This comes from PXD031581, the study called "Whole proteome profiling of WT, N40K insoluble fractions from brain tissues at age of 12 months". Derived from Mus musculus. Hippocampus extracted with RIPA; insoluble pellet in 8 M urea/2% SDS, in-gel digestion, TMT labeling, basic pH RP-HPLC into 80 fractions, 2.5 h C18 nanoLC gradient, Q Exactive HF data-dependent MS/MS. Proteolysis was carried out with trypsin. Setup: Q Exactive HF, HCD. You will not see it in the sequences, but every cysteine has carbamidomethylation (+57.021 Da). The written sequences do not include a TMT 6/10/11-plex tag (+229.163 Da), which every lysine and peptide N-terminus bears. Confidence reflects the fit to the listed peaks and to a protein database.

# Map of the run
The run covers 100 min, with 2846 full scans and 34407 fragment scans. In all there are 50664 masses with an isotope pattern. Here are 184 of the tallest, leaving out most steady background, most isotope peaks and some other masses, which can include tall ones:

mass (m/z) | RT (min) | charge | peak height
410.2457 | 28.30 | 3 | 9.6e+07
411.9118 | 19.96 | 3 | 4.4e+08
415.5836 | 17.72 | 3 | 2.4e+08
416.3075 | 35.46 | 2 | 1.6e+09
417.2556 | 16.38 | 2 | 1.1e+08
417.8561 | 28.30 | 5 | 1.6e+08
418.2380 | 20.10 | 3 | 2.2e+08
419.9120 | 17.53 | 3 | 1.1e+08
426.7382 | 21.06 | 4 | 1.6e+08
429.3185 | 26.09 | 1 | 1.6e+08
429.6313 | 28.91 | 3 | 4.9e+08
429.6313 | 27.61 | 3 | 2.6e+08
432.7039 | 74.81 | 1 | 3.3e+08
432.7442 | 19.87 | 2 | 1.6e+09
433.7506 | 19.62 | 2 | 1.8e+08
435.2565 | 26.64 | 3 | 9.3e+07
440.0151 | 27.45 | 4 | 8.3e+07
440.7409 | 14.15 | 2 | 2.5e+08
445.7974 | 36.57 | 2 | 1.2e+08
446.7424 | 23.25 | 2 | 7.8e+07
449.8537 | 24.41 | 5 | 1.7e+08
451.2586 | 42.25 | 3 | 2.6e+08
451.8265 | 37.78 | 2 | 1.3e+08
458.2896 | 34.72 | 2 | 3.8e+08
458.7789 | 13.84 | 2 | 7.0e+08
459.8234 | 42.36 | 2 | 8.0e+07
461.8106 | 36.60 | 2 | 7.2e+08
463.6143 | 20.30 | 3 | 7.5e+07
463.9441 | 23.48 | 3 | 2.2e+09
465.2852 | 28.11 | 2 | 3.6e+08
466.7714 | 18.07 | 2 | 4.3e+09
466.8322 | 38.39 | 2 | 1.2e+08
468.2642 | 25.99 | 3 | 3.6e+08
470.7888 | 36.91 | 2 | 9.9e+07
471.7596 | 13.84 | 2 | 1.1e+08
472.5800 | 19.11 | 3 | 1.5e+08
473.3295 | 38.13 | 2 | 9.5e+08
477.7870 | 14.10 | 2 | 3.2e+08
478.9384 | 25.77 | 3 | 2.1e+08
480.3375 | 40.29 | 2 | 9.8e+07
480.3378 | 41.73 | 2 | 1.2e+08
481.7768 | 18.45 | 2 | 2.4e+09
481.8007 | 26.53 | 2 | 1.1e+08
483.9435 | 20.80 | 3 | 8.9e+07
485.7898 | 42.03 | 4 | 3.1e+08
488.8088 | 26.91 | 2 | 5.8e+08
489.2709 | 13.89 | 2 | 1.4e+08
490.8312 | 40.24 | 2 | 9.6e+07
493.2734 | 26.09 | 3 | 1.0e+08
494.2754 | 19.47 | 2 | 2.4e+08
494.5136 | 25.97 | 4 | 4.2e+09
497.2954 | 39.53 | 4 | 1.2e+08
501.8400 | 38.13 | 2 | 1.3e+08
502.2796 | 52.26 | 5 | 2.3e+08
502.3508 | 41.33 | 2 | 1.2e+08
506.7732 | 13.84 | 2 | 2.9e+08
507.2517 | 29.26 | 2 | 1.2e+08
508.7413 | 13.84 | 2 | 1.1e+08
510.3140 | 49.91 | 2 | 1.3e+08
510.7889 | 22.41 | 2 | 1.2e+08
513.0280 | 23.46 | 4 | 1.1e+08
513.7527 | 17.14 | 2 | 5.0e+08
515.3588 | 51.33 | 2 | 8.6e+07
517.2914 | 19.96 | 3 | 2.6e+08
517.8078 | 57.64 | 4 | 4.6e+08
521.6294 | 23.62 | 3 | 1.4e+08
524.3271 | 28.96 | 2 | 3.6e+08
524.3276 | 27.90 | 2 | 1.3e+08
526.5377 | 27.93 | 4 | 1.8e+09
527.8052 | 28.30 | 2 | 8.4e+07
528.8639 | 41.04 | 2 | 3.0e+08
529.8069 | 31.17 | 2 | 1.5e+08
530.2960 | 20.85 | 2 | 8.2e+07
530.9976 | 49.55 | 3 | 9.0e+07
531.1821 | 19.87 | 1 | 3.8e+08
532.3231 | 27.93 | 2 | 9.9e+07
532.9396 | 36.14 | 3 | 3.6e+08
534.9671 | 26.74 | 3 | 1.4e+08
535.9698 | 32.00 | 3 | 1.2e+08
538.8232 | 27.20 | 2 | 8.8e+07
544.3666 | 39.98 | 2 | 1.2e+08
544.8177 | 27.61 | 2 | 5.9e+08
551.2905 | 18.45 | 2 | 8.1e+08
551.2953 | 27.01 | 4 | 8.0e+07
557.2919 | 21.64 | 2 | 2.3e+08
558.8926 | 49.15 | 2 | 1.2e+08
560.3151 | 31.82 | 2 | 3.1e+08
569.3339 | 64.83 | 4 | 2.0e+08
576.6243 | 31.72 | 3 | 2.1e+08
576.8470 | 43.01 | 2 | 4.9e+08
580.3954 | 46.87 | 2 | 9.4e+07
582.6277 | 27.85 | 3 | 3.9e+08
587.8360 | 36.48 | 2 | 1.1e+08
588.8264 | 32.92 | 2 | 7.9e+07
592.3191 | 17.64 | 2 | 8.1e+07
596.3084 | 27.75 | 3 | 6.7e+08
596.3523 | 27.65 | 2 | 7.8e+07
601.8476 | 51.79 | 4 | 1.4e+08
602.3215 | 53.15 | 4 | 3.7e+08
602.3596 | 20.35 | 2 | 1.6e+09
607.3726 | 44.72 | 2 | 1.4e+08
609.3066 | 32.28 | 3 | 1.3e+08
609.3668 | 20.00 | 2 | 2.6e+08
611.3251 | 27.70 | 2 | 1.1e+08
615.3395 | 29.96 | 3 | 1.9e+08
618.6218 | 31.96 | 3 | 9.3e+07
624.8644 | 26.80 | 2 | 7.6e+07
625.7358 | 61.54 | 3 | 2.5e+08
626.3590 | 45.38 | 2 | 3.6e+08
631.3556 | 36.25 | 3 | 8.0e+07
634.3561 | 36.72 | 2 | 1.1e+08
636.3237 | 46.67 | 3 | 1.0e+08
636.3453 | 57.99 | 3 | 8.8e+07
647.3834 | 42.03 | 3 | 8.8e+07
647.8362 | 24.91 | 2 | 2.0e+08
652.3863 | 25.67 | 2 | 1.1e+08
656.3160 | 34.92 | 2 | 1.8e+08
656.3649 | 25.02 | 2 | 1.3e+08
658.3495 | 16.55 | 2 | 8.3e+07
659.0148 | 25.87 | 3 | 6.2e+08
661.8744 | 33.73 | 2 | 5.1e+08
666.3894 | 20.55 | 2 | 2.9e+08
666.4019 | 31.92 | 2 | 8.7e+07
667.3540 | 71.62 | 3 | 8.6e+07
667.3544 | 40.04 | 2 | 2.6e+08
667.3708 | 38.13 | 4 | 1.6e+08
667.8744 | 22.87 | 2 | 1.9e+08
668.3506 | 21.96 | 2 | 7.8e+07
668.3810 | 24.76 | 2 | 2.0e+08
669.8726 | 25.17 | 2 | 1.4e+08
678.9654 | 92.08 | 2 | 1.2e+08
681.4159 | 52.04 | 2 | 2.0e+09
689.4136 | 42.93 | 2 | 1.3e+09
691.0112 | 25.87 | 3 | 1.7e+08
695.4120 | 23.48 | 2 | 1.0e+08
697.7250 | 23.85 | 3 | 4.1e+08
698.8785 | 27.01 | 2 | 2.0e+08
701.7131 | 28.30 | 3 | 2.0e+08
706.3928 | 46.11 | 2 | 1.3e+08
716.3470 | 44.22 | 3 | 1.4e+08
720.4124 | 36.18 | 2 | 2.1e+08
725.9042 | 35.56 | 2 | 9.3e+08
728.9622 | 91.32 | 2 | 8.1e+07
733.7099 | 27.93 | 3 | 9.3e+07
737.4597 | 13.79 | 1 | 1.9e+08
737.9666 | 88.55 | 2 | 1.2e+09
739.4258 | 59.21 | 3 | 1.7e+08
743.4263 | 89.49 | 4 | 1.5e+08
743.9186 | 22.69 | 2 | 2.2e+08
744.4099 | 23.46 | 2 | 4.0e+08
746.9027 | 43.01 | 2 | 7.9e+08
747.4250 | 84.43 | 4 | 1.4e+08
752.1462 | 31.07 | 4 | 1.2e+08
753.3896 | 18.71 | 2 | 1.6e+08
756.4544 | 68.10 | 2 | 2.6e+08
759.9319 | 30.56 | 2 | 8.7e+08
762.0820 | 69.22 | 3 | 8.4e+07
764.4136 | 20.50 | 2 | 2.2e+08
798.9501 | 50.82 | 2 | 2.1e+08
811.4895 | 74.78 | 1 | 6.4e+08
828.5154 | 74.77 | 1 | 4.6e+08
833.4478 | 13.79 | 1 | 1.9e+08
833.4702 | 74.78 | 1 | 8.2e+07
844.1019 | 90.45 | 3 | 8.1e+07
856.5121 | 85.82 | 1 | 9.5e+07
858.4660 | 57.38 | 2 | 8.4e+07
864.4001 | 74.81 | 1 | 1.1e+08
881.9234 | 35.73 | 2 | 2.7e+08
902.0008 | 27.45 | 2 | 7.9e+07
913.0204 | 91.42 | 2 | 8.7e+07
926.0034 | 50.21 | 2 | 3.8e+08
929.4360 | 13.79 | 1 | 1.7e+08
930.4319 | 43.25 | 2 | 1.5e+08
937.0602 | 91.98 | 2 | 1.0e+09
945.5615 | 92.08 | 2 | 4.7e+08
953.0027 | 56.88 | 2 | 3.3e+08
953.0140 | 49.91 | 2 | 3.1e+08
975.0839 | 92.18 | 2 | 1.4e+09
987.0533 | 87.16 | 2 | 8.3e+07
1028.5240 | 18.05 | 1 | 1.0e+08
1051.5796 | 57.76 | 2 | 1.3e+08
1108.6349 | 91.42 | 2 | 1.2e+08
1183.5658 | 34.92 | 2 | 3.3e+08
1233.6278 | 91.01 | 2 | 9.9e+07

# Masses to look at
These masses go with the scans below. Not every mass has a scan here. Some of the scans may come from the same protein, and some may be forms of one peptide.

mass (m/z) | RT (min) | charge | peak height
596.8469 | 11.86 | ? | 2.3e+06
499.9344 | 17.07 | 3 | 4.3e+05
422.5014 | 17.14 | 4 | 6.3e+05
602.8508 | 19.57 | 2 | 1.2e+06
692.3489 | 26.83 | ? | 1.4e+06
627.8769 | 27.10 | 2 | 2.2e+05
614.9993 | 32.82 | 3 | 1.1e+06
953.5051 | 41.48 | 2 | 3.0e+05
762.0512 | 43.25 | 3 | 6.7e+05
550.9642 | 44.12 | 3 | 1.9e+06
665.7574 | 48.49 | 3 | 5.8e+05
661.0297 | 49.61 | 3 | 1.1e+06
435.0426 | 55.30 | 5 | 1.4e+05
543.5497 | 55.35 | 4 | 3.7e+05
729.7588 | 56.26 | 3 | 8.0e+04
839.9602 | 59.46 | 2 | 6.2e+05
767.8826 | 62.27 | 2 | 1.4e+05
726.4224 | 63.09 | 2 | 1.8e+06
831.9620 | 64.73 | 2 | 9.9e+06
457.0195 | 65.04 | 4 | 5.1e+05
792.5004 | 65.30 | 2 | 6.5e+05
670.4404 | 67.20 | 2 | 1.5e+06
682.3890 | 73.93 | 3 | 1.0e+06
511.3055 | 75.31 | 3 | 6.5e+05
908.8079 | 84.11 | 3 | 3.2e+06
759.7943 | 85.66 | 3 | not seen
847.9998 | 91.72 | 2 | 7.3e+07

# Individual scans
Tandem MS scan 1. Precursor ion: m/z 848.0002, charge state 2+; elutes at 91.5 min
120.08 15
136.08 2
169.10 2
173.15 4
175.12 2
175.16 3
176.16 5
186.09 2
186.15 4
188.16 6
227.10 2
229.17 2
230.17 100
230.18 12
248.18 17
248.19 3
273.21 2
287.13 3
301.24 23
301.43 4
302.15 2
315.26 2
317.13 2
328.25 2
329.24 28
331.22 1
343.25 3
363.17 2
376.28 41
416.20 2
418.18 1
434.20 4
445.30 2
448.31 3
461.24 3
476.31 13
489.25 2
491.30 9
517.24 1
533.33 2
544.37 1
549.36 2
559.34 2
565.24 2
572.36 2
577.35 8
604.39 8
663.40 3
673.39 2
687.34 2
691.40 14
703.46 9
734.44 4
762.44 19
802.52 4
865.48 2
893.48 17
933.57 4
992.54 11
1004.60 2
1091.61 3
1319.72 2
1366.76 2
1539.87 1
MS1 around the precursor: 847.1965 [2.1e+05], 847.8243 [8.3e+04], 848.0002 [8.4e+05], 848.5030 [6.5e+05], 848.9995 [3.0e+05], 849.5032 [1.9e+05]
Ions assigned:
* 376.28 = y1+
* 491.30 = y2+
* 604.39 = y3+
* 703.46 = y4+
* 802.52 = y5+
* 933.57 = y6+
* 1004.60 = y7+
* 1366.76 = y10+
* 329.24 = b1+
* 476.31 = b2+
* 577.35 = b3+
* 691.40 = b4+
* 762.44 = b5+
* 893.48 = b6+
* 992.54 = b7+
* 1091.61 = b8+
* 1319.72 = b10+
* 559.34 = b3-H2O+
* 673.39 = b4-H2O+
* 301.24 = a1+
* 448.31 = a2+
* 549.36 = a3+
* 663.40 = a4+
* 734.44 = a5+
* 865.48 = a6+
* 186.09 = internal-NA
* 287.13 = internal-TNA
* 302.15 = internal-AMV
* 317.13 = internal-NAM
* 363.17 = internal-FTN
* 416.20 = internal-NAMV
* 418.18 = internal-TNAM
* 434.20 = internal-FTNA
* 120.08 = immonium F
* 230.17 = intact tag
Assignment: VFTNAMVVLDK
Match confidence: 99%
Lower-ranked matches: none close

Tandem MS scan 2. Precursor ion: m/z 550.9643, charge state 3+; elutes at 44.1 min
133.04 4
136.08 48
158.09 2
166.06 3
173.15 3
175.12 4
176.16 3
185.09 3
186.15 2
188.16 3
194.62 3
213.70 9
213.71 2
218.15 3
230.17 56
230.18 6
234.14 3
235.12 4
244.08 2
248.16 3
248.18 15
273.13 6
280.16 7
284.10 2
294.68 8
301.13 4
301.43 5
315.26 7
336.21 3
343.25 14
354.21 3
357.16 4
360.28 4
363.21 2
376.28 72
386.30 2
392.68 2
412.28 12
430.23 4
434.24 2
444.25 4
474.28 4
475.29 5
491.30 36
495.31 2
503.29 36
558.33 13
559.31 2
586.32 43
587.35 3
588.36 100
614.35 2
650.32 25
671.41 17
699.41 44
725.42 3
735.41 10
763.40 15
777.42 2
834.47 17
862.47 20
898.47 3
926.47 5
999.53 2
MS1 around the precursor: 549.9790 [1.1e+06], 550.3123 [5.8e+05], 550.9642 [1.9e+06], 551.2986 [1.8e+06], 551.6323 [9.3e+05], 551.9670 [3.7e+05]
Ions assigned:
* 376.28 = y1+
* 491.30 = y2+
* 588.36 = y3+
* 294.68 = y3++
* 725.42 = y4+
* 363.21 = y4++
* 343.25 = b1+
* 503.29 = b2+
* 650.32 = b3+
* 763.40 = b4+
* 926.47 = b5+
* 474.28 = y2-NH3+
* 354.21 = y4-H2O++
* 586.32 = b3-CH4SO+
* 699.41 = b4-CH4SO+
* 862.47 = b5-CH4SO+
* 999.53 = b6-CH4SO+
* 315.26 = a1+
* 475.29 = a2+
* 735.41 = a4+
* 898.47 = a5+
* 235.12 = internal-HP
* 273.13 = internal-YH-CO
* 301.13 = internal-YH
* 133.04 = immonium C(cam)
* 136.08 = immonium Y
* 230.17 = intact tag
Assignment: LCM[+15.9949]LYHPDK
Match confidence: 99%
Lower-ranked matches: none close

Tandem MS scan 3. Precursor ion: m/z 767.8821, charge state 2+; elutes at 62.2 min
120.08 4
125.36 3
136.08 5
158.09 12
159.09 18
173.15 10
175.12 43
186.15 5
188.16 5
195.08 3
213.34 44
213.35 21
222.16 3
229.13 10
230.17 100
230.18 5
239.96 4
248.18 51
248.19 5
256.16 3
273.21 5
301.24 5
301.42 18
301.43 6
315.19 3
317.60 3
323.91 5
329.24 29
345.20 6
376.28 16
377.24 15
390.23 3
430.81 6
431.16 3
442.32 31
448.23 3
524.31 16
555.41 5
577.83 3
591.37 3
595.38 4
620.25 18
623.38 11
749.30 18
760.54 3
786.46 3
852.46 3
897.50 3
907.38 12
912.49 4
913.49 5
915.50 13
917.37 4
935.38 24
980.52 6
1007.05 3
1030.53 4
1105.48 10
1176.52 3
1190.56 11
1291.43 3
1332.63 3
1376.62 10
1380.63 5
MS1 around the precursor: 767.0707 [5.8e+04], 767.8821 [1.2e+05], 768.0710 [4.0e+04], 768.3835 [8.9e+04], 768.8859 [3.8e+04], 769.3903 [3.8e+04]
Ions assigned:
* 175.12 = y1+
* 786.46 = y7+
* 915.50 = y8+
* 1030.53 = y9+
* 1190.56 = y10+
* 345.20 = b1+
* 620.25 = b3+
* 749.30 = b4+
* 935.38 = b5+
* 1105.48 = b7+
* 1176.52 = b8+
* 158.09 = y1-NH3+
* 229.13 = y2-NH3+
* 897.50 = y8-H2O+
* 917.37 = b5-H2O+
* 907.38 = a5+
* 256.16 = internal-AAI
* 431.16 = internal-DEW
* 159.09 = immonium W
* 230.17 = intact tag
Assignment: DCDEWVAAIAR
Match confidence: 99%
Lower-ranked matches: none close

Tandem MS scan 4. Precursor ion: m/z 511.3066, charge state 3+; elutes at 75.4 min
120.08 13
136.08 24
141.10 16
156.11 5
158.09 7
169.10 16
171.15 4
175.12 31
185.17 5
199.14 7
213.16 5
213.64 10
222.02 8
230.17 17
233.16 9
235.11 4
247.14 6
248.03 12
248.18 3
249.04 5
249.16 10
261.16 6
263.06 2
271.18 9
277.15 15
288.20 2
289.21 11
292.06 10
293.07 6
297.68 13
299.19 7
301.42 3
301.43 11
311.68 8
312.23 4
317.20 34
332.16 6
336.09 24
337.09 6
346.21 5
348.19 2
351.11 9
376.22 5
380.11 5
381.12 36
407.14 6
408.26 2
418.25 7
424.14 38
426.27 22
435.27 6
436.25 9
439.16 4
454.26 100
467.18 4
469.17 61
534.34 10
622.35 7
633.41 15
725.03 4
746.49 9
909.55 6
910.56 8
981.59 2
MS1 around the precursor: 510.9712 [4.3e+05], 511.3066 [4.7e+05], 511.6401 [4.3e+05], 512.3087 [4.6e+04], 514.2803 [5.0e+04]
Ions assigned:
* 175.12 = y1+
* 288.20 = y2+
* 435.27 = y3+
* 534.34 = y4+
* 633.41 = y5+
* 746.49 = y6+
* 909.55 = y7+
* 317.20 = b1+
* 454.26 = b2+
* 622.35 = b4+
* 311.68 = b4++
* 158.09 = y1-NH3+
* 271.18 = y2-NH3+
* 418.25 = y3-NH3+
* 436.25 = b2-H2O+
* 289.21 = a1+
* 426.27 = a2+
* 141.10 = internal-PA-CO
* 169.10 = internal-PA
* 171.15 = internal-VV-CO
* 185.17 = internal-LV-CO
* 199.14 = internal-VV
* 213.16 = internal-LV
* 233.16 = internal-FL-CO
* 235.11 = internal-AY
* 247.14 = internal-VF
* 249.16 = internal-YL-CO
* 261.16 = internal-FL
* 277.15 = internal-YL
* 312.23 = internal-LVV
* 332.16 = internal-PAY
* 346.21 = internal-VVF
* 348.19 = internal-AYL
* 376.22 = internal-YLV
* 120.08 = immonium F
* 136.08 = immonium Y
* 230.17 = intact tag
* 910.56 = y7+ iso1
Assignment: SHPAYLVVFLR with an M+1 precursor
Match confidence: 99%
Lower-ranked matches: none close

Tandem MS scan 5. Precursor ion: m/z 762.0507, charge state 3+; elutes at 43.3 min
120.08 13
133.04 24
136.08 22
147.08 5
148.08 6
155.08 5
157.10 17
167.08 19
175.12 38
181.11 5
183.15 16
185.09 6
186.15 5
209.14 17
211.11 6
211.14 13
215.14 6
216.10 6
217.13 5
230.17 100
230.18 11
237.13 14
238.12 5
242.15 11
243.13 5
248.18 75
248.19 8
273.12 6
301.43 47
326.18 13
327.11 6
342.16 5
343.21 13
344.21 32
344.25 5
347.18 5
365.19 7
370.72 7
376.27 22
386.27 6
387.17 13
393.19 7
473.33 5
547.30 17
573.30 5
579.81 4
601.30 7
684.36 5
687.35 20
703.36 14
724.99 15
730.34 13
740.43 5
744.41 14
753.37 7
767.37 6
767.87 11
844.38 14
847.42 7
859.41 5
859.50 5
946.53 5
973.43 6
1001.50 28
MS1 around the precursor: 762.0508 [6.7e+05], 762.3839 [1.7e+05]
Ions assigned:
* 386.27 = b1+
* 740.43 = b4+
* 370.72 = b4++
* 579.81 = b8++
* 687.35 = b10++
* 767.37 = b11++
* 859.41 = b13++
* 242.15 = y2-H2O+
* 243.13 = y2-NH3+
* 120.08 = immonium F
* 133.04 = immonium C(cam)
* 230.17 = intact tag
Assignment: RQPEFSPSSQCPSAHVQL
Match confidence: 55%
Lower-ranked matches: none close
Probably co-isolated: NPCENEPLTPGYHGFPAR (3+), giving y1+ 175.12, y3+ 343.21, y5+ 547.30, b3+ 601.30, y6+ 684.36, b4+ 730.34, b5+ 844.38, y7+ 847.42, b6+ 973.43, y9+ 1001.50

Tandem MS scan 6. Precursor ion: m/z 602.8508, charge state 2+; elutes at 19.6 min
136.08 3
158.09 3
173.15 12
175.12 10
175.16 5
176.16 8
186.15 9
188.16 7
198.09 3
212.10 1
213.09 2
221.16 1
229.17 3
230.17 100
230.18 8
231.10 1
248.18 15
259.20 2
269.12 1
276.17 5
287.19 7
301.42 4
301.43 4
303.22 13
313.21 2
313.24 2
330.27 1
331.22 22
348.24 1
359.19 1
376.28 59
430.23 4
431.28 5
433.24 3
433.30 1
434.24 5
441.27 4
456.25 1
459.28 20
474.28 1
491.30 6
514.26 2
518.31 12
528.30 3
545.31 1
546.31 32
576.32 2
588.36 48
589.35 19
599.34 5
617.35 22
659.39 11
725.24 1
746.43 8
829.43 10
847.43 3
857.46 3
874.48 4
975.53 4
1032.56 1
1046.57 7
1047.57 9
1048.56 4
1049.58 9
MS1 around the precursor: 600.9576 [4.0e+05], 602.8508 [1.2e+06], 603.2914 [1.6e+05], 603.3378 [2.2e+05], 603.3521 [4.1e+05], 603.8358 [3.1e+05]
Ions assigned:
* 376.28 = y1+
* 491.30 = y2+
* 588.36 = y3+
* 659.39 = y4+
* 746.43 = y5+
* 874.48 = y6+
* 331.22 = b1+
* 459.28 = b2+
* 546.31 = b3+
* 617.35 = b4+
* 829.43 = b6+
* 474.28 = y2-NH3+
* 857.46 = y6-NH3+
* 441.27 = b2-H2O+
* 528.30 = b3-H2O+
* 599.34 = b4-H2O+
* 303.22 = a1+
* 431.28 = a2+
* 518.31 = a3+
* 589.35 = a4+
* 213.09 = internal-PD
* 230.17 = intact tag
Assignment: TQSAPDK
Match confidence: 99%
Lower-ranked matches: none close

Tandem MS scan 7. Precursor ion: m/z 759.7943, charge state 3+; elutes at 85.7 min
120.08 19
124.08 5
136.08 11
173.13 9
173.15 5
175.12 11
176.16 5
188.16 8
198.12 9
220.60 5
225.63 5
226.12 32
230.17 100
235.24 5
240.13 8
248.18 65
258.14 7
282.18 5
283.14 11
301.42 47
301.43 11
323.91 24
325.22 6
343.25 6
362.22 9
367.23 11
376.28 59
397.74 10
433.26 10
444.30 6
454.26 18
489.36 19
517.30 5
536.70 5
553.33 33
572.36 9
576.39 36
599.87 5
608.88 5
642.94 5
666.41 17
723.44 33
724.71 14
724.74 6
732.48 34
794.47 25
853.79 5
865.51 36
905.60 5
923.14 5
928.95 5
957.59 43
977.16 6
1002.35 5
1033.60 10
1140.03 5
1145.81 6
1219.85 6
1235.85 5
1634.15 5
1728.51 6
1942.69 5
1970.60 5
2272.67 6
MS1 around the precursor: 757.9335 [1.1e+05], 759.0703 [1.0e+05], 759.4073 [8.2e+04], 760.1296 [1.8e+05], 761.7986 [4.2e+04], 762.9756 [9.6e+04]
Ions assigned:
* 376.28 = y1+
* 489.36 = y2+
* 576.39 = y3+
* 732.48 = y5+
* 957.59 = y7+
* 367.23 = b1+
* 454.26 = b2+
* 553.33 = b3+
* 666.41 = b4+
* 723.44 = b5+
* 362.22 = b5++
* 794.47 = b6+
* 397.74 = b6++
* 865.51 = b7+
* 433.26 = b7++
* 1033.60 = b9-H2O+
* 517.30 = b9-H2O++
* 198.12 = internal-PQ-CO
* 226.12 = internal-PQ
* 240.13 = internal-AVS-H2O
* 258.14 = internal-AVS
* 283.14 = internal-PQG
* 230.17 = intact tag
Assignment: HSVLGAAVSIGVPQGVSLK
Match confidence: 99%
Lower-ranked matches: none close

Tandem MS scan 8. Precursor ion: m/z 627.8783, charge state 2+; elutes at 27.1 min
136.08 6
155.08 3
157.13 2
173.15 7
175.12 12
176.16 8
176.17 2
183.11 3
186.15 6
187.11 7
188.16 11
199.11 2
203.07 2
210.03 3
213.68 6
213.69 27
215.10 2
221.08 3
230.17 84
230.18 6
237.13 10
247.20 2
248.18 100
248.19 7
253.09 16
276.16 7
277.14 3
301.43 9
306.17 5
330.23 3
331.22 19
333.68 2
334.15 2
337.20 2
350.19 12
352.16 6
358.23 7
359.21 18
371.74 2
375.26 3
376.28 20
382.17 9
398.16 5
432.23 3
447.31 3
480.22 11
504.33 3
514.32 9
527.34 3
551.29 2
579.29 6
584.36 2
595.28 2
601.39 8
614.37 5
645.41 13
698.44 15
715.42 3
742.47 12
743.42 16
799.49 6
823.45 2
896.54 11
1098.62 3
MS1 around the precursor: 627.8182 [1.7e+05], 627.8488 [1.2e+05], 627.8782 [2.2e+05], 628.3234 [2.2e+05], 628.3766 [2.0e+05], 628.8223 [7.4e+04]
Ions assigned:
* 376.28 = y1+
* 447.31 = y2+
* 645.41 = y4+
* 742.47 = y5+
* 371.74 = y5++
* 799.49 = y6+
* 896.54 = y7+
* 359.21 = b1+
* 331.22 = a1+
* 230.17 = intact tag
Assignment: EPGPPTAK
Match confidence: 99%
Lower-ranked matches: none close

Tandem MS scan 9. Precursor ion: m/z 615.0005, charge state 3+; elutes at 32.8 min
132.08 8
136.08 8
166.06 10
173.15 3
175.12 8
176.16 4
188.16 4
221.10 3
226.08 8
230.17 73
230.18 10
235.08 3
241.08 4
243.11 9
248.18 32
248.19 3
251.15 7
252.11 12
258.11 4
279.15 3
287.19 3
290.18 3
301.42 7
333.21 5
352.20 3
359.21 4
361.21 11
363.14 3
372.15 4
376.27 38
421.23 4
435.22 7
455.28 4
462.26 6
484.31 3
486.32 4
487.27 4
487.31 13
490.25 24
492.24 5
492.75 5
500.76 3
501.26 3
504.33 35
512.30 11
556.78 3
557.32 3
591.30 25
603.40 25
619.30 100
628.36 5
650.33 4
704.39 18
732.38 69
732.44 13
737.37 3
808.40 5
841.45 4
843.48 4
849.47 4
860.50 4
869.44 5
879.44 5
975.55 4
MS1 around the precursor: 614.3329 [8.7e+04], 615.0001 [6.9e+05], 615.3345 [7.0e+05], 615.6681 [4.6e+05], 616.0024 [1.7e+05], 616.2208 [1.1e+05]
Ions assigned:
* 376.27 = y1+
* 504.33 = y2+
* 603.40 = y3+
* 732.44 = y4+
* 860.50 = y5+
* 361.21 = b1+
* 490.25 = b2+
* 619.30 = b3+
* 732.38 = b4+
* 869.44 = b5+
* 435.22 = b5++
* 492.24 = b6++
* 486.32 = y2-H2O+
* 487.31 = y2-NH3+
* 843.48 = y5-NH3+
* 333.21 = a1+
* 462.26 = a2+
* 591.30 = a3+
* 704.39 = a4+
* 841.45 = a5+
* 243.11 = internal-NQ
* 251.15 = internal-LH
* 252.11 = internal-HN
* 258.11 = internal-QE
* 372.15 = internal-NQE
* 230.17 = intact tag
* 492.75 = b6++ iso1
Assignment: MEELHNQEVQK
Match confidence: 99%
Lower-ranked matches: none close

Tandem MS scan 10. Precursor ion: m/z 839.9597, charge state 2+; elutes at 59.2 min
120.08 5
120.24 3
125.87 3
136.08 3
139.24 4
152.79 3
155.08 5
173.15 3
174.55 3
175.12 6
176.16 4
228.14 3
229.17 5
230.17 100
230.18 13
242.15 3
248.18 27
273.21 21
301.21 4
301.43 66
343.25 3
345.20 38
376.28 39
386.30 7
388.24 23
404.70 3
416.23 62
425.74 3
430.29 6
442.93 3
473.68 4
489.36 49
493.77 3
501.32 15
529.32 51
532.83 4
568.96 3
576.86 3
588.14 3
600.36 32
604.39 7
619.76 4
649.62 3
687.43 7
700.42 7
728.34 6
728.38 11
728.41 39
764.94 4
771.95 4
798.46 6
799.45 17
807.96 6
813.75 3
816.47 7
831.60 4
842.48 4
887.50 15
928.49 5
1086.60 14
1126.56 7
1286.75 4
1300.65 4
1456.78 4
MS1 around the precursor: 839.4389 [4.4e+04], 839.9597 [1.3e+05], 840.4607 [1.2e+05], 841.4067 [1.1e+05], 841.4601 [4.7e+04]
Ions assigned:
* 376.28 = y1+
* 489.36 = y2+
* 604.39 = y3+
* 345.20 = b1+
* 416.23 = b2+
* 529.32 = b3+
* 600.36 = b4+
* 728.41 = b5+
* 799.45 = b6+
* 928.49 = b7+
* 687.43 = y4-CH4SO+
* 816.47 = y5-CH4SO+
* 887.50 = y6-CH4SO+
* 1086.60 = y8-CH4SO+
* 1126.56 = b9-CH4SO+
* 388.24 = a2+
* 501.32 = a3+
* 700.42 = a5+
* 807.96 = precursor-CH4SO++
* 230.17 = intact tag
Assignment: DAIAQAEM[+15.9949]DLK
Match confidence: 99%
Lower-ranked matches: none close

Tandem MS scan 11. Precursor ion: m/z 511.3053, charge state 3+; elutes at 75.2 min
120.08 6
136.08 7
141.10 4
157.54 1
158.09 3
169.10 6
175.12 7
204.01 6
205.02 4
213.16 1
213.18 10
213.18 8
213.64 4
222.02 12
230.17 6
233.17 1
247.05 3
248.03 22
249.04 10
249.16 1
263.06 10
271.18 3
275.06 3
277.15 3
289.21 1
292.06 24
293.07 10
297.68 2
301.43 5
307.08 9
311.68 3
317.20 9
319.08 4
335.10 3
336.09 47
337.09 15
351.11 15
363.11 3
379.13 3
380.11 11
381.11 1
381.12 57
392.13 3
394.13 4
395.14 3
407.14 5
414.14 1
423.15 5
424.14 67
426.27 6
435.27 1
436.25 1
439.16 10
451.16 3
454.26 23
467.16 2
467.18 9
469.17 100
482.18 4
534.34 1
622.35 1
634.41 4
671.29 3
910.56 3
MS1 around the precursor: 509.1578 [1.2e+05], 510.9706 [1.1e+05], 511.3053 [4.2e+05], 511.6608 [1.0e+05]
Ions assigned:
* 175.12 = y1+
* 435.27 = y3+
* 534.34 = y4+
* 317.20 = b1+
* 454.26 = b2+
* 622.35 = b4+
* 311.68 = b4++
* 158.09 = y1-NH3+
* 271.18 = y2-NH3+
* 436.25 = b2-H2O+
* 289.21 = a1+
* 426.27 = a2+
* 120.08 = immonium F
* 136.08 = immonium Y
* 230.17 = intact tag
Assignment: SHPAYLVVFLR with an M+1 precursor
Match confidence: 70%
Lower-ranked matches: none close

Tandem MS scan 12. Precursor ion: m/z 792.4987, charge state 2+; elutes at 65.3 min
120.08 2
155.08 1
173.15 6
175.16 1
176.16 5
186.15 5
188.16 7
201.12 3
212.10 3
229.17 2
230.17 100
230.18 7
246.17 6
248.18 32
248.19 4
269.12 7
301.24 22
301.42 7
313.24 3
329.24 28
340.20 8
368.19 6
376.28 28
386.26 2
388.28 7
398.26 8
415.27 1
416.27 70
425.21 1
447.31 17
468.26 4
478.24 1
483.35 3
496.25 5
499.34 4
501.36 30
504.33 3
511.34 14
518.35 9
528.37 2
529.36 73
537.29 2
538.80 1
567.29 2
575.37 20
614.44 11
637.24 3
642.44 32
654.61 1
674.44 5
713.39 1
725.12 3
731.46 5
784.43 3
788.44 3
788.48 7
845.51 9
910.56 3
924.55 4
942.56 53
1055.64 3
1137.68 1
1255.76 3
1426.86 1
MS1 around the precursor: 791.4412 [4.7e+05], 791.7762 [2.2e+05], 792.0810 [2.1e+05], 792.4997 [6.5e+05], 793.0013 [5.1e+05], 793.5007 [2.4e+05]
Ions assigned:
* 376.28 = y1+
* 447.31 = y2+
* 518.35 = y3+
* 575.37 = y4+
* 674.44 = y5+
* 731.46 = y6+
* 788.48 = y7+
* 845.51 = y8+
* 942.56 = y9+
* 1055.64 = y10+
* 1255.76 = y12+
* 329.24 = b1+
* 416.27 = b2+
* 529.36 = b3+
* 642.44 = b4+
* 910.56 = b8+
* 1137.68 = b11+
* 398.26 = b2-H2O+
* 511.34 = b3-H2O+
* 301.24 = a1+
* 388.28 = a2+
* 501.36 = a3+
* 614.44 = a4+
* 155.08 = internal-PG
* 201.12 = internal-SL
* 212.10 = internal-PGG
* 269.12 = internal-PGGG
* 368.19 = internal-PGGGV
* 425.21 = internal-PGGGVG
* 230.17 = intact tag
Assignment: VSLLPGGGVGAAK
Match confidence: 99%
Lower-ranked matches: none close

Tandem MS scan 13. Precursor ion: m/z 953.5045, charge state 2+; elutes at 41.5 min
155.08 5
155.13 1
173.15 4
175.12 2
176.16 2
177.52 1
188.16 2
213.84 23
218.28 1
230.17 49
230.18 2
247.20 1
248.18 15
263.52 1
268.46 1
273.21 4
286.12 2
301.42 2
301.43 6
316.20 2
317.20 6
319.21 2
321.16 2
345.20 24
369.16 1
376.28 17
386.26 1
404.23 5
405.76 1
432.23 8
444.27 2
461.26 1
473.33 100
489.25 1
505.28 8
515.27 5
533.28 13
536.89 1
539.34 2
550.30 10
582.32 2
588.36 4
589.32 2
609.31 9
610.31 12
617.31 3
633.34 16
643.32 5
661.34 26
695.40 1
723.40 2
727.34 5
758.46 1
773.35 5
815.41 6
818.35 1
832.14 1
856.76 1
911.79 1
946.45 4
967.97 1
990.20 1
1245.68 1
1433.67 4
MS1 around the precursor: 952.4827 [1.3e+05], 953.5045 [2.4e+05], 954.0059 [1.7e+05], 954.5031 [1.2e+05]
Ions assigned:
* 376.28 = y1+
* 473.33 = y2+
* 588.36 = y3+
* 758.46 = y5+
* 1245.68 = y10+
* 345.20 = b1+
* 432.23 = b2+
* 533.28 = b3+
* 661.34 = b4+
* 815.41 = b6+
* 946.45 = b7+
* 1433.67 = b12+
* 515.27 = b3-H2O+
* 643.32 = b4-H2O+
* 317.20 = a1+
* 404.23 = a2+
* 505.28 = a3+
* 633.34 = a4+
* 155.08 = internal-PG
* 286.12 = internal-PGM
* 230.17 = intact tag
Assignment: DSTQPGMTTGLDPK
Match confidence: 99%
Lower-ranked matches: none close

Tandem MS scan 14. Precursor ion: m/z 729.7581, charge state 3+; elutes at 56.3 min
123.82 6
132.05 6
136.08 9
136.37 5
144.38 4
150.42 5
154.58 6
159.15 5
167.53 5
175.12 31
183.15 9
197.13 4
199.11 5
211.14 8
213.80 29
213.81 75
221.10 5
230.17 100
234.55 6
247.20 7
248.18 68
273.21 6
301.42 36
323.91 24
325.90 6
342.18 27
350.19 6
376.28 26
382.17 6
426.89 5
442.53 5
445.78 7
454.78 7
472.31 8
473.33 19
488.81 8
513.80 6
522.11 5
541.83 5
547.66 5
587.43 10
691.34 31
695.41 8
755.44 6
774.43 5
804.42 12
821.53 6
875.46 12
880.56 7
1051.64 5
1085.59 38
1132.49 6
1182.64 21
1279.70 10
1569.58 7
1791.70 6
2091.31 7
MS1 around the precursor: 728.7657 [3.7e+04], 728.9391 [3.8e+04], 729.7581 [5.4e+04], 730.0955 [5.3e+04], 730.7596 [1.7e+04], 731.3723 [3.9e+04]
Ions assigned:
* 175.12 = y1+
* 691.34 = y7+
* 804.42 = y8+
* 875.46 = y9+
* 1085.59 = y11+
* 1182.64 = y12+
* 1279.70 = y13+
* 587.43 = b1+
* 821.53 = b3+
* 454.78 = b4++
* 342.18 = y3-NH3+
* 445.78 = b4-H2O++
* 230.17 = intact tag
Assignment: KFSSPPPLAIGTSSPSR
Match confidence: 99%
Lower-ranked matches: none close

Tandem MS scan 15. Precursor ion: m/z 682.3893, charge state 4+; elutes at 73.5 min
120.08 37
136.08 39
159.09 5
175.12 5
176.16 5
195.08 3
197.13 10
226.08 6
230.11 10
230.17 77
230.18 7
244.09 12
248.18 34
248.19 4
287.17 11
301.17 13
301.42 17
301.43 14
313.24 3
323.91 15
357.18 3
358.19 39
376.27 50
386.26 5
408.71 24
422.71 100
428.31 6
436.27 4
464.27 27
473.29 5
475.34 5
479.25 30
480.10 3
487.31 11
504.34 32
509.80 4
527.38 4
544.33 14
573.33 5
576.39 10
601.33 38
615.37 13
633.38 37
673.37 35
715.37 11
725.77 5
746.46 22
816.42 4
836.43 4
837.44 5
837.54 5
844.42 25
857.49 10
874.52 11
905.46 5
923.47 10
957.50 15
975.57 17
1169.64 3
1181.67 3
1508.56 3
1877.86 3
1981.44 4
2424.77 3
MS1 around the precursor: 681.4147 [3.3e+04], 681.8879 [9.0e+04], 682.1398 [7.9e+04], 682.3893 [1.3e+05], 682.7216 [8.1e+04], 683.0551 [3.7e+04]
Ions assigned:
* 376.27 = y1+
* 475.34 = y2+
* 576.39 = y3+
* 386.26 = b2+
* 473.29 = b3+
* 544.33 = b4+
* 673.37 = b5+
* 836.43 = b6+
* 923.47 = b7+
* 905.46 = b7-H2O+
* 120.08 = immonium F
* 136.08 = immonium Y
* 159.09 = immonium W
* 230.17 = intact tag
* 837.44 = b6+ iso1
Assignment: GVSAEYSFPLWKTSHTVK with an M+2 precursor
Match confidence: 99%
Lower-ranked matches: none close

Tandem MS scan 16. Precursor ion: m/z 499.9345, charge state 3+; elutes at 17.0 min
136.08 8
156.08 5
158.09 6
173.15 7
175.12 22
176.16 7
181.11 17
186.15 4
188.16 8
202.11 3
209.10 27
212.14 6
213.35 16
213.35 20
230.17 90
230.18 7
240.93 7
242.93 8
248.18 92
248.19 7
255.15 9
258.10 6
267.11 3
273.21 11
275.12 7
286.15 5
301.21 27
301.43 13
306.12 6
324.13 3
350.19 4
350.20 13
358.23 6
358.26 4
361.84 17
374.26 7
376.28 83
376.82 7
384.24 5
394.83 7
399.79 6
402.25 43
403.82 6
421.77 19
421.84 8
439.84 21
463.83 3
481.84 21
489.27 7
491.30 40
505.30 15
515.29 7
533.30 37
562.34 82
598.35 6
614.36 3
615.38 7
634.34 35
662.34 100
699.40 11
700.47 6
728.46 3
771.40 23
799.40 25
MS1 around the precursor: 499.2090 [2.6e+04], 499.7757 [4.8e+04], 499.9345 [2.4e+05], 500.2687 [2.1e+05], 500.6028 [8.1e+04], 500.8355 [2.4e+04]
Ions assigned:
* 376.28 = y1+
* 491.30 = y2+
* 562.34 = y3+
* 699.40 = y4+
* 350.20 = y4++
* 301.21 = b1+
* 402.25 = b2+
* 533.30 = b3+
* 662.34 = b4+
* 799.40 = b5+
* 358.26 = y1-H2O+
* 384.24 = b2-H2O+
* 515.29 = b3-H2O+
* 273.21 = a1+
* 374.26 = a2+
* 505.30 = a3+
* 634.34 = a4+
* 771.40 = a5+
* 181.11 = internal-HA-CO
* 209.10 = internal-HA
* 267.11 = internal-EH
* 275.12 = internal-HH
* 324.13 = internal-HAD
* 230.17 = intact tag
Assignment: ATMEHHADK
Match confidence: 99%
Lower-ranked matches: none close

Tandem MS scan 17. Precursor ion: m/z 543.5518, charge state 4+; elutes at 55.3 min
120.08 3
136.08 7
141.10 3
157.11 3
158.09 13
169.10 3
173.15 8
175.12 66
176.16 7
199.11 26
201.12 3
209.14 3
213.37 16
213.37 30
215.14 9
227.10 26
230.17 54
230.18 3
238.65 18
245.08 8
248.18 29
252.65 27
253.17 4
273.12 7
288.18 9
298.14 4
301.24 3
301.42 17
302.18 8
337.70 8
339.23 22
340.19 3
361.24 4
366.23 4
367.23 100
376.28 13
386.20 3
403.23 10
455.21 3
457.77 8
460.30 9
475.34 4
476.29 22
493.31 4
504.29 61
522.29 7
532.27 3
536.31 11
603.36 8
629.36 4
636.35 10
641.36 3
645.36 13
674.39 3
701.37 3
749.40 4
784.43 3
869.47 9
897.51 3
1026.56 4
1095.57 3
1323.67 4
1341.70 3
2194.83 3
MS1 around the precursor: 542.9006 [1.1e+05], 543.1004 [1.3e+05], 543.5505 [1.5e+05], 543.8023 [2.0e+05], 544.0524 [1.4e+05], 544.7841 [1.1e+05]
Ions assigned:
* 175.12 = y1+
* 403.23 = y3+
* 532.27 = y4+
* 645.36 = y5+
* 457.77 = y7++
* 522.29 = y8++
* 636.35 = y10++
* 749.40 = y12++
* 367.23 = b1+
* 504.29 = b2+
* 252.65 = b2++
* 603.36 = b3+
* 302.18 = b3++
* 674.39 = b4+
* 337.70 = b4++
* 157.11 = y1-H2O+
* 158.09 = y1-NH3+
* 273.12 = y2-NH3+
* 386.20 = y3-NH3+
* 784.43 = y6-NH3+
* 897.51 = y7-NH3+
* 1026.56 = y8-NH3+
* 339.23 = a1+
* 476.29 = a2+
* 141.10 = internal-AP-CO
* 169.10 = internal-AP
* 199.11 = internal-PE-CO
* 227.10 = internal-PE
* 245.08 = internal-DE
* 298.14 = internal-APE
* 340.19 = internal-PEL
* 455.21 = internal-PELD
* 230.17 = intact tag
Assignment: HHVAPELDELRLELDR
Match confidence: 99%
Lower-ranked matches: none close

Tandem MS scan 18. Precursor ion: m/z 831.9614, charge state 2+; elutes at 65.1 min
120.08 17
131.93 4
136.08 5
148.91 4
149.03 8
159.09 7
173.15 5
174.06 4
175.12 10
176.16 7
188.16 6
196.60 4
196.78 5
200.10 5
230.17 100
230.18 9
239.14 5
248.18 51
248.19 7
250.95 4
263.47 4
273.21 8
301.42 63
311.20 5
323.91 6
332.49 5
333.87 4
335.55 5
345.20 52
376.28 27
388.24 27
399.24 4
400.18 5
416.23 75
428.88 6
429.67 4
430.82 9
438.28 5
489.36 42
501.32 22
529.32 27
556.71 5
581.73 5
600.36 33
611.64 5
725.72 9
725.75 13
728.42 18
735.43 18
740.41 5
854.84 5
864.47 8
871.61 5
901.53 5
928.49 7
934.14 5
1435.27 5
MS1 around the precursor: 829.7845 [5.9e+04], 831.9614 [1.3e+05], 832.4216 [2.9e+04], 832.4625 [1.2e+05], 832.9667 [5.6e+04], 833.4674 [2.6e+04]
Against scan 10, the neutral mass is about 16.00 Da lighter. The peaks in common include that scan's b1+, b2+, b3+, b4+, b5+, b7+, y1+ and y2+.
Ions assigned:
* 376.28 = y1+
* 489.36 = y2+
* 735.43 = y4+
* 864.47 = y5+
* 345.20 = b1+
* 416.23 = b2+
* 529.32 = b3+
* 600.36 = b4+
* 728.42 = b5+
* 928.49 = b7+
* 388.24 = a2+
* 501.32 = a3+
* 200.10 = internal-AQ
* 400.18 = internal-AQAE
* 230.17 = intact tag
Assignment: DAIAQAEMDLK
Match confidence: 99%
Lower-ranked matches: none close

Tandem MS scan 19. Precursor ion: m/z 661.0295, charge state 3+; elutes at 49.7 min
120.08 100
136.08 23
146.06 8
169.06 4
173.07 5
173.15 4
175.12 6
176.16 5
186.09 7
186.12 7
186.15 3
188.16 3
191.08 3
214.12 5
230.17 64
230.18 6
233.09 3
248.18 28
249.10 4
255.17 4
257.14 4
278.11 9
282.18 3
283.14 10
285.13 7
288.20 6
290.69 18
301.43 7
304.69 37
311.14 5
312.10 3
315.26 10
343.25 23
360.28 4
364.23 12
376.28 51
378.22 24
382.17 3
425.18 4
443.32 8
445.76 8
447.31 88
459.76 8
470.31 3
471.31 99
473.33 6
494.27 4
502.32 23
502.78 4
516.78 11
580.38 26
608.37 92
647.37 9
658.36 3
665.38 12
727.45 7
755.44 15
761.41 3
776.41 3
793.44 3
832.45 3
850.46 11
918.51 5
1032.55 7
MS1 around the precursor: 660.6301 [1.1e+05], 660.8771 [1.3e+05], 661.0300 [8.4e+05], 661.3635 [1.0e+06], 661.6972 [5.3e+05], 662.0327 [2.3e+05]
Ions assigned:
* 376.28 = y1+
* 447.31 = y2+
* 665.38 = y3+
* 793.44 = y4+
* 850.46 = y5+
* 343.25 = b1+
* 471.31 = b2+
* 608.37 = b3+
* 304.69 = b3++
* 755.44 = b4+
* 378.22 = b4++
* 918.51 = b5+
* 459.76 = b5++
* 1032.55 = b6+
* 516.78 = b6++
* 647.37 = y3-H2O+
* 776.41 = y4-NH3+
* 315.26 = a1+
* 443.32 = a2+
* 580.38 = a3+
* 727.45 = a4+
* 186.09 = internal-GQ
* 186.12 = internal-NV-CO
* 214.12 = internal-NV
* 257.14 = internal-HF-CO
* 278.11 = internal-YN
* 283.14 = internal-FY-CO
* 285.13 = internal-HF
* 311.14 = internal-FY
* 425.18 = internal-FYN
* 120.08 = immonium F
* 136.08 = immonium Y
* 230.17 = intact tag
Assignment: IQHFYNVGQW[+31.9898]AK
Match confidence: 90%
Lower-ranked matches: none close

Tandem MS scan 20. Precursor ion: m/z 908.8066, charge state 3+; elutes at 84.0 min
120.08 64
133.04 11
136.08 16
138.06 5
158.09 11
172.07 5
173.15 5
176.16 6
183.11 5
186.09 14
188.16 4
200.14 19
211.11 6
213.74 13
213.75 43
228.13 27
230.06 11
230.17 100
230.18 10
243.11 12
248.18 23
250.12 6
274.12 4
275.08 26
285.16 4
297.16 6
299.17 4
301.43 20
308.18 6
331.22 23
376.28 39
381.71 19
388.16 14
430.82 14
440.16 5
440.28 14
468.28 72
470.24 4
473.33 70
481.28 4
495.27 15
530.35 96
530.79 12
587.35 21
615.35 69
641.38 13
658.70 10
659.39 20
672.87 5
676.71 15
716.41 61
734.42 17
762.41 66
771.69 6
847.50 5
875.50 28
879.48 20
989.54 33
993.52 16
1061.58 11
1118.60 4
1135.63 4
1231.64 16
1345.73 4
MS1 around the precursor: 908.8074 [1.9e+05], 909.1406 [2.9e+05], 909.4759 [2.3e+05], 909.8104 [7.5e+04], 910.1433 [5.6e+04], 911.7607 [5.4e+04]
Ions assigned:
* 376.28 = y1+
* 473.33 = y2+
* 530.35 = y3+
* 659.39 = y4+
* 716.41 = y5+
* 879.48 = y6+
* 993.52 = y7+
* 331.22 = b1+
* 468.28 = b2+
* 615.35 = b3+
* 308.18 = b3++
* 762.41 = b4+
* 381.71 = b4++
* 875.50 = b5+
* 989.54 = b6+
* 495.27 = b6++
* 530.79 = b7++
* 1231.64 = b9+
* 672.87 = b10++
* 641.38 = y4-H2O+
* 299.17 = b3-H2O++
* 440.28 = a2+
* 587.35 = a3+
* 734.42 = a4+
* 847.50 = a5+
* 158.09 = internal-NA-CO
* 172.07 = internal-GN
* 186.09 = internal-NA
* 200.14 = internal-LN-CO
* 228.13 = internal-LN
* 243.11 = internal-NAG
* 274.12 = internal-LC
* 275.08 = internal-CN
* 285.16 = internal-GNL
* 388.16 = internal-NLC
* 120.08 = immonium F
* 133.04 = immonium C(cam)
* 136.08 = immonium Y
* 230.17 = intact tag
Assignment: THFFLNAGNLCNLNYGEGPK
Match confidence: 99%
Lower-ranked matches: none close

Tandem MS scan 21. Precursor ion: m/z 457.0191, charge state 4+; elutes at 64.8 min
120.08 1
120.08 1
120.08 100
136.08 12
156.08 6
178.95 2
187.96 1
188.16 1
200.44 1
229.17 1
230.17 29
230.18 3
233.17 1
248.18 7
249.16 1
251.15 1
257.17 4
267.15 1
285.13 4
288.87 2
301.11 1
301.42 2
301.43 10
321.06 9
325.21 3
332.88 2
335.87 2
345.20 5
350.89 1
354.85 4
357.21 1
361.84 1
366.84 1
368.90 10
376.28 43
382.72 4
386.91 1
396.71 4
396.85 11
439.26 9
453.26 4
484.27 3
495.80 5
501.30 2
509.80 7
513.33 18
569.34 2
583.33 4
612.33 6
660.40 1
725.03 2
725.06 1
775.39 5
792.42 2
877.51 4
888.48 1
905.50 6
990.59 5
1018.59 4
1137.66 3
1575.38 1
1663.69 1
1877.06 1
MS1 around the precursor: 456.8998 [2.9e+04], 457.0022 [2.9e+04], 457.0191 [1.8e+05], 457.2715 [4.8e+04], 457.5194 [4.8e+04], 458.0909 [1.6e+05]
Ions assigned:
* 376.28 = y1+
* 513.33 = y2+
* 257.17 = y2++
* 660.40 = y3+
* 345.20 = b1+
* 501.30 = b2+
* 251.15 = b2++
* 792.42 = b4+
* 396.71 = b4++
* 905.50 = b5+
* 453.26 = b5++
* 1018.59 = b6+
* 509.80 = b6++
* 583.33 = b7++
* 484.27 = b2-NH3+
* 612.33 = b3-NH3+
* 775.39 = b4-NH3+
* 888.48 = b5-NH3+
* 877.51 = a5+
* 990.59 = a6+
* 285.13 = internal-FH
* 120.08 = immonium F
* 136.08 = immonium Y
* 230.17 = intact tag
Assignment: DRQYLLFFHK
Match confidence: 99%
Lower-ranked matches: none close

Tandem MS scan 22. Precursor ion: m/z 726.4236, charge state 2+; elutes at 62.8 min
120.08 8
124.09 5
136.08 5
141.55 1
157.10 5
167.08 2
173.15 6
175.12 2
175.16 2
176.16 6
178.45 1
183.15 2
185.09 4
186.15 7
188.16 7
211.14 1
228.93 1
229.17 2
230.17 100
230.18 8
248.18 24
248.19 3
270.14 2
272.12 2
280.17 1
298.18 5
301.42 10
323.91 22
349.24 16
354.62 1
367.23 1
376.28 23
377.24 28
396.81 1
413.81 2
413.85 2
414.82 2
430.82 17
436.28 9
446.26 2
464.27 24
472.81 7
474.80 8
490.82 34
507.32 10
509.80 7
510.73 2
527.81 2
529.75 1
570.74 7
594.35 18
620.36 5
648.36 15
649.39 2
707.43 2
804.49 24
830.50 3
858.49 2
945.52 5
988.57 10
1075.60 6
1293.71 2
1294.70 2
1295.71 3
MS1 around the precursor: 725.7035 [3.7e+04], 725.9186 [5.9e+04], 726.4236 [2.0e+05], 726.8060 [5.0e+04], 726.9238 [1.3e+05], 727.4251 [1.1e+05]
Ions assigned:
* 376.28 = y1+
* 507.32 = y2+
* 594.35 = y3+
* 707.43 = y4+
* 804.49 = y5+
* 446.26 = y6++
* 988.57 = y7+
* 1075.60 = y8+
* 377.24 = b1+
* 464.27 = b2+
* 648.36 = b4+
* 858.49 = b6+
* 945.52 = b7+
* 349.24 = a1+
* 436.28 = a2+
* 620.36 = a4+
* 830.50 = a6+
* 272.12 = internal-SPS
* 280.17 = internal-SPL-H2O
* 298.18 = internal-SPL
* 120.08 = immonium F
* 230.17 = intact tag
Assignment: FSPSPLSMK
Match confidence: 99%
Lower-ranked matches: none close

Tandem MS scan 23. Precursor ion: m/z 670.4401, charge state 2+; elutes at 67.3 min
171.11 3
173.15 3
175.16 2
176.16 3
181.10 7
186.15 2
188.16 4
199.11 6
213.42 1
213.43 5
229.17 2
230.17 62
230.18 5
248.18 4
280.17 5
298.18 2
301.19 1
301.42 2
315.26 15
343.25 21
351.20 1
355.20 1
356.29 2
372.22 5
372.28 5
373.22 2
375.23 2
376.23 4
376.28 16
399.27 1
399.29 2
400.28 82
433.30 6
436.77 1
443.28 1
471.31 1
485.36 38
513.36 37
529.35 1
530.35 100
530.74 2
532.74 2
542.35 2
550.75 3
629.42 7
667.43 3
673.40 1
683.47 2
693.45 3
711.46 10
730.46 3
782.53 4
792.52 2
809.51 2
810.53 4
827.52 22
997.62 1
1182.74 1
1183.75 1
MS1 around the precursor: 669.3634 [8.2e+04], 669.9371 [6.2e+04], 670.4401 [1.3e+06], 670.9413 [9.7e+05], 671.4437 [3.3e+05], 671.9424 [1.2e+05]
Ions assigned:
* 376.28 = y1+
* 433.30 = y2+
* 530.35 = y3+
* 629.42 = y4+
* 730.46 = y5+
* 827.52 = y6+
* 997.62 = y8+
* 343.25 = b1+
* 400.28 = b2+
* 513.36 = b3+
* 711.46 = b5+
* 810.53 = b6+
* 809.51 = y6-H2O+
* 693.45 = b5-H2O+
* 792.52 = b6-H2O+
* 315.26 = a1+
* 372.28 = a2+
* 485.36 = a3+
* 683.47 = a5+
* 782.53 = a6+
* 171.11 = internal-GI
* 181.10 = internal-PT-H2O
* 199.11 = internal-PT
* 280.17 = internal-PTV-H2O
* 298.18 = internal-PTV
* 355.20 = internal-TVPG
* 230.17 = intact tag
Assignment: LGIPTVPGK
Match confidence: 99%
Lower-ranked matches: none close

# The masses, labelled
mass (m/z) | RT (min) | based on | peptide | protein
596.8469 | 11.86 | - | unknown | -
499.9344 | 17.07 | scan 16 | ATMEHHADK | Pdk1
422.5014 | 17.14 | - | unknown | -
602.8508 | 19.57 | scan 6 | TQSAPDK | Arhgef11
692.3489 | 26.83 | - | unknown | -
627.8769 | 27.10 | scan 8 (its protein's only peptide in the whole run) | EPGPPTAK | Zkscan1 (rests on one peptide)
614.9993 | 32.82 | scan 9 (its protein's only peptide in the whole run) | MEELHNQEVQK | Nono (rests on one peptide)
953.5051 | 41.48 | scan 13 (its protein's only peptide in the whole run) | DSTQPGMTTGLDPK | Limd1 (rests on one peptide)
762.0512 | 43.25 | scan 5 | RQPEFSPSSQCPSAHVQL (uncertain) | Grm1, if the peptide is right
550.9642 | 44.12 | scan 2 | LCM[+15.9949]LYHPDK | Dnajc11
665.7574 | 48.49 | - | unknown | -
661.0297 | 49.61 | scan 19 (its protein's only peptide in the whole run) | IQHFYNVGQW[+31.9898]AK | Frrs1l (rests on one peptide)
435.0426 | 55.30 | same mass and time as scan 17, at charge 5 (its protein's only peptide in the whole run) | HHVAPELDELRLELDR | Rilpl1 (rests on one peptide)
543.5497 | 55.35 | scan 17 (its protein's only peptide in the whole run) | HHVAPELDELRLELDR | Rilpl1 (rests on one peptide)
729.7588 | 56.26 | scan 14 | KFSSPPPLAIGTSSPSR | Rasgrf1
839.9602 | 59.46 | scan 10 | DAIAQAEM[+15.9949]DLK | Mcu
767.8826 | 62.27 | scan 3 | DCDEWVAAIAR | Rasgrf1
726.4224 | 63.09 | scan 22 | FSPSPLSMK | Pdk1 (or a close relative)
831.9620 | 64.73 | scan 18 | DAIAQAEMDLK | Mcu
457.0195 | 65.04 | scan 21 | DRQYLLFFHK | Mcu
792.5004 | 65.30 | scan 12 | VSLLPGGGVGAAK | Arhgef11
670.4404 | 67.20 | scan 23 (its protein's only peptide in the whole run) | LGIPTVPGK | Pick1 (rests on one peptide)
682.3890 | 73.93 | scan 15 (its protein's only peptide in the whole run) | GVSAEYSFPLWKTSHTVK with an M+2 precursor | Samm50 (rests on one peptide)
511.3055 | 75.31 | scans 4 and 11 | SHPAYLVVFLR with an M+1 precursor | Arhgef11
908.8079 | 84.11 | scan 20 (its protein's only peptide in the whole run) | THFFLNAGNLCNLNYGEGPK | Samm50 (rests on one peptide)
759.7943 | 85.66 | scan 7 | HSVLGAAVSIGVPQGVSLK | Dnajc11
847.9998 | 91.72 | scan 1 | VFTNAMVVLDK | Rasgrf1

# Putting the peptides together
- Scans 1, 3 and 14: 3 peptides of Ras-specific guanine nucleotide-releasing factor 1 (Rasgrf1, P27671). These scans cover residues 117-127, 671-681 and 724-740 of its 1262 residues.
- Scans 2 and 7: 2 peptides of DnaJ homolog subfamily C member 11 (Dnajc11, Q5U458). These scans cover residues 37-45 and 346-364 of its 559 residues.
- Scans 4, 6 and 12: 3 peptides of Rho guanine nucleotide exchange factor 11 (Arhgef11, Q68FM7). These scans cover residues 359-369, 539-545 and 1352-1364 of its 1552 residues. Scan 11 may belong here too.
- Scans 10, 18 and 21: 2 peptides of Calcium uniporter protein, mitochondrial (Mcu, Q3UMR5). These scans cover residues 295-304 and 321-331 of its 350 residues.
- Scans 15 and 20: 2 peptides of Sorting and assembly machinery component 50 homolog (Samm50, Q8BGH2). These scans cover residues 210-227 and 393-412 of its 469 residues.
- Scans 16 and 22: 2 peptides of [Pyruvate dehydrogenase (acetyl-transferring)] kinase isozyme 1, mitochondrial (Pdk1, Q8BFP9). These scans cover residues 52-60 and 285-293 of its 434 residues. 1 of the peptides could also come from a close relative.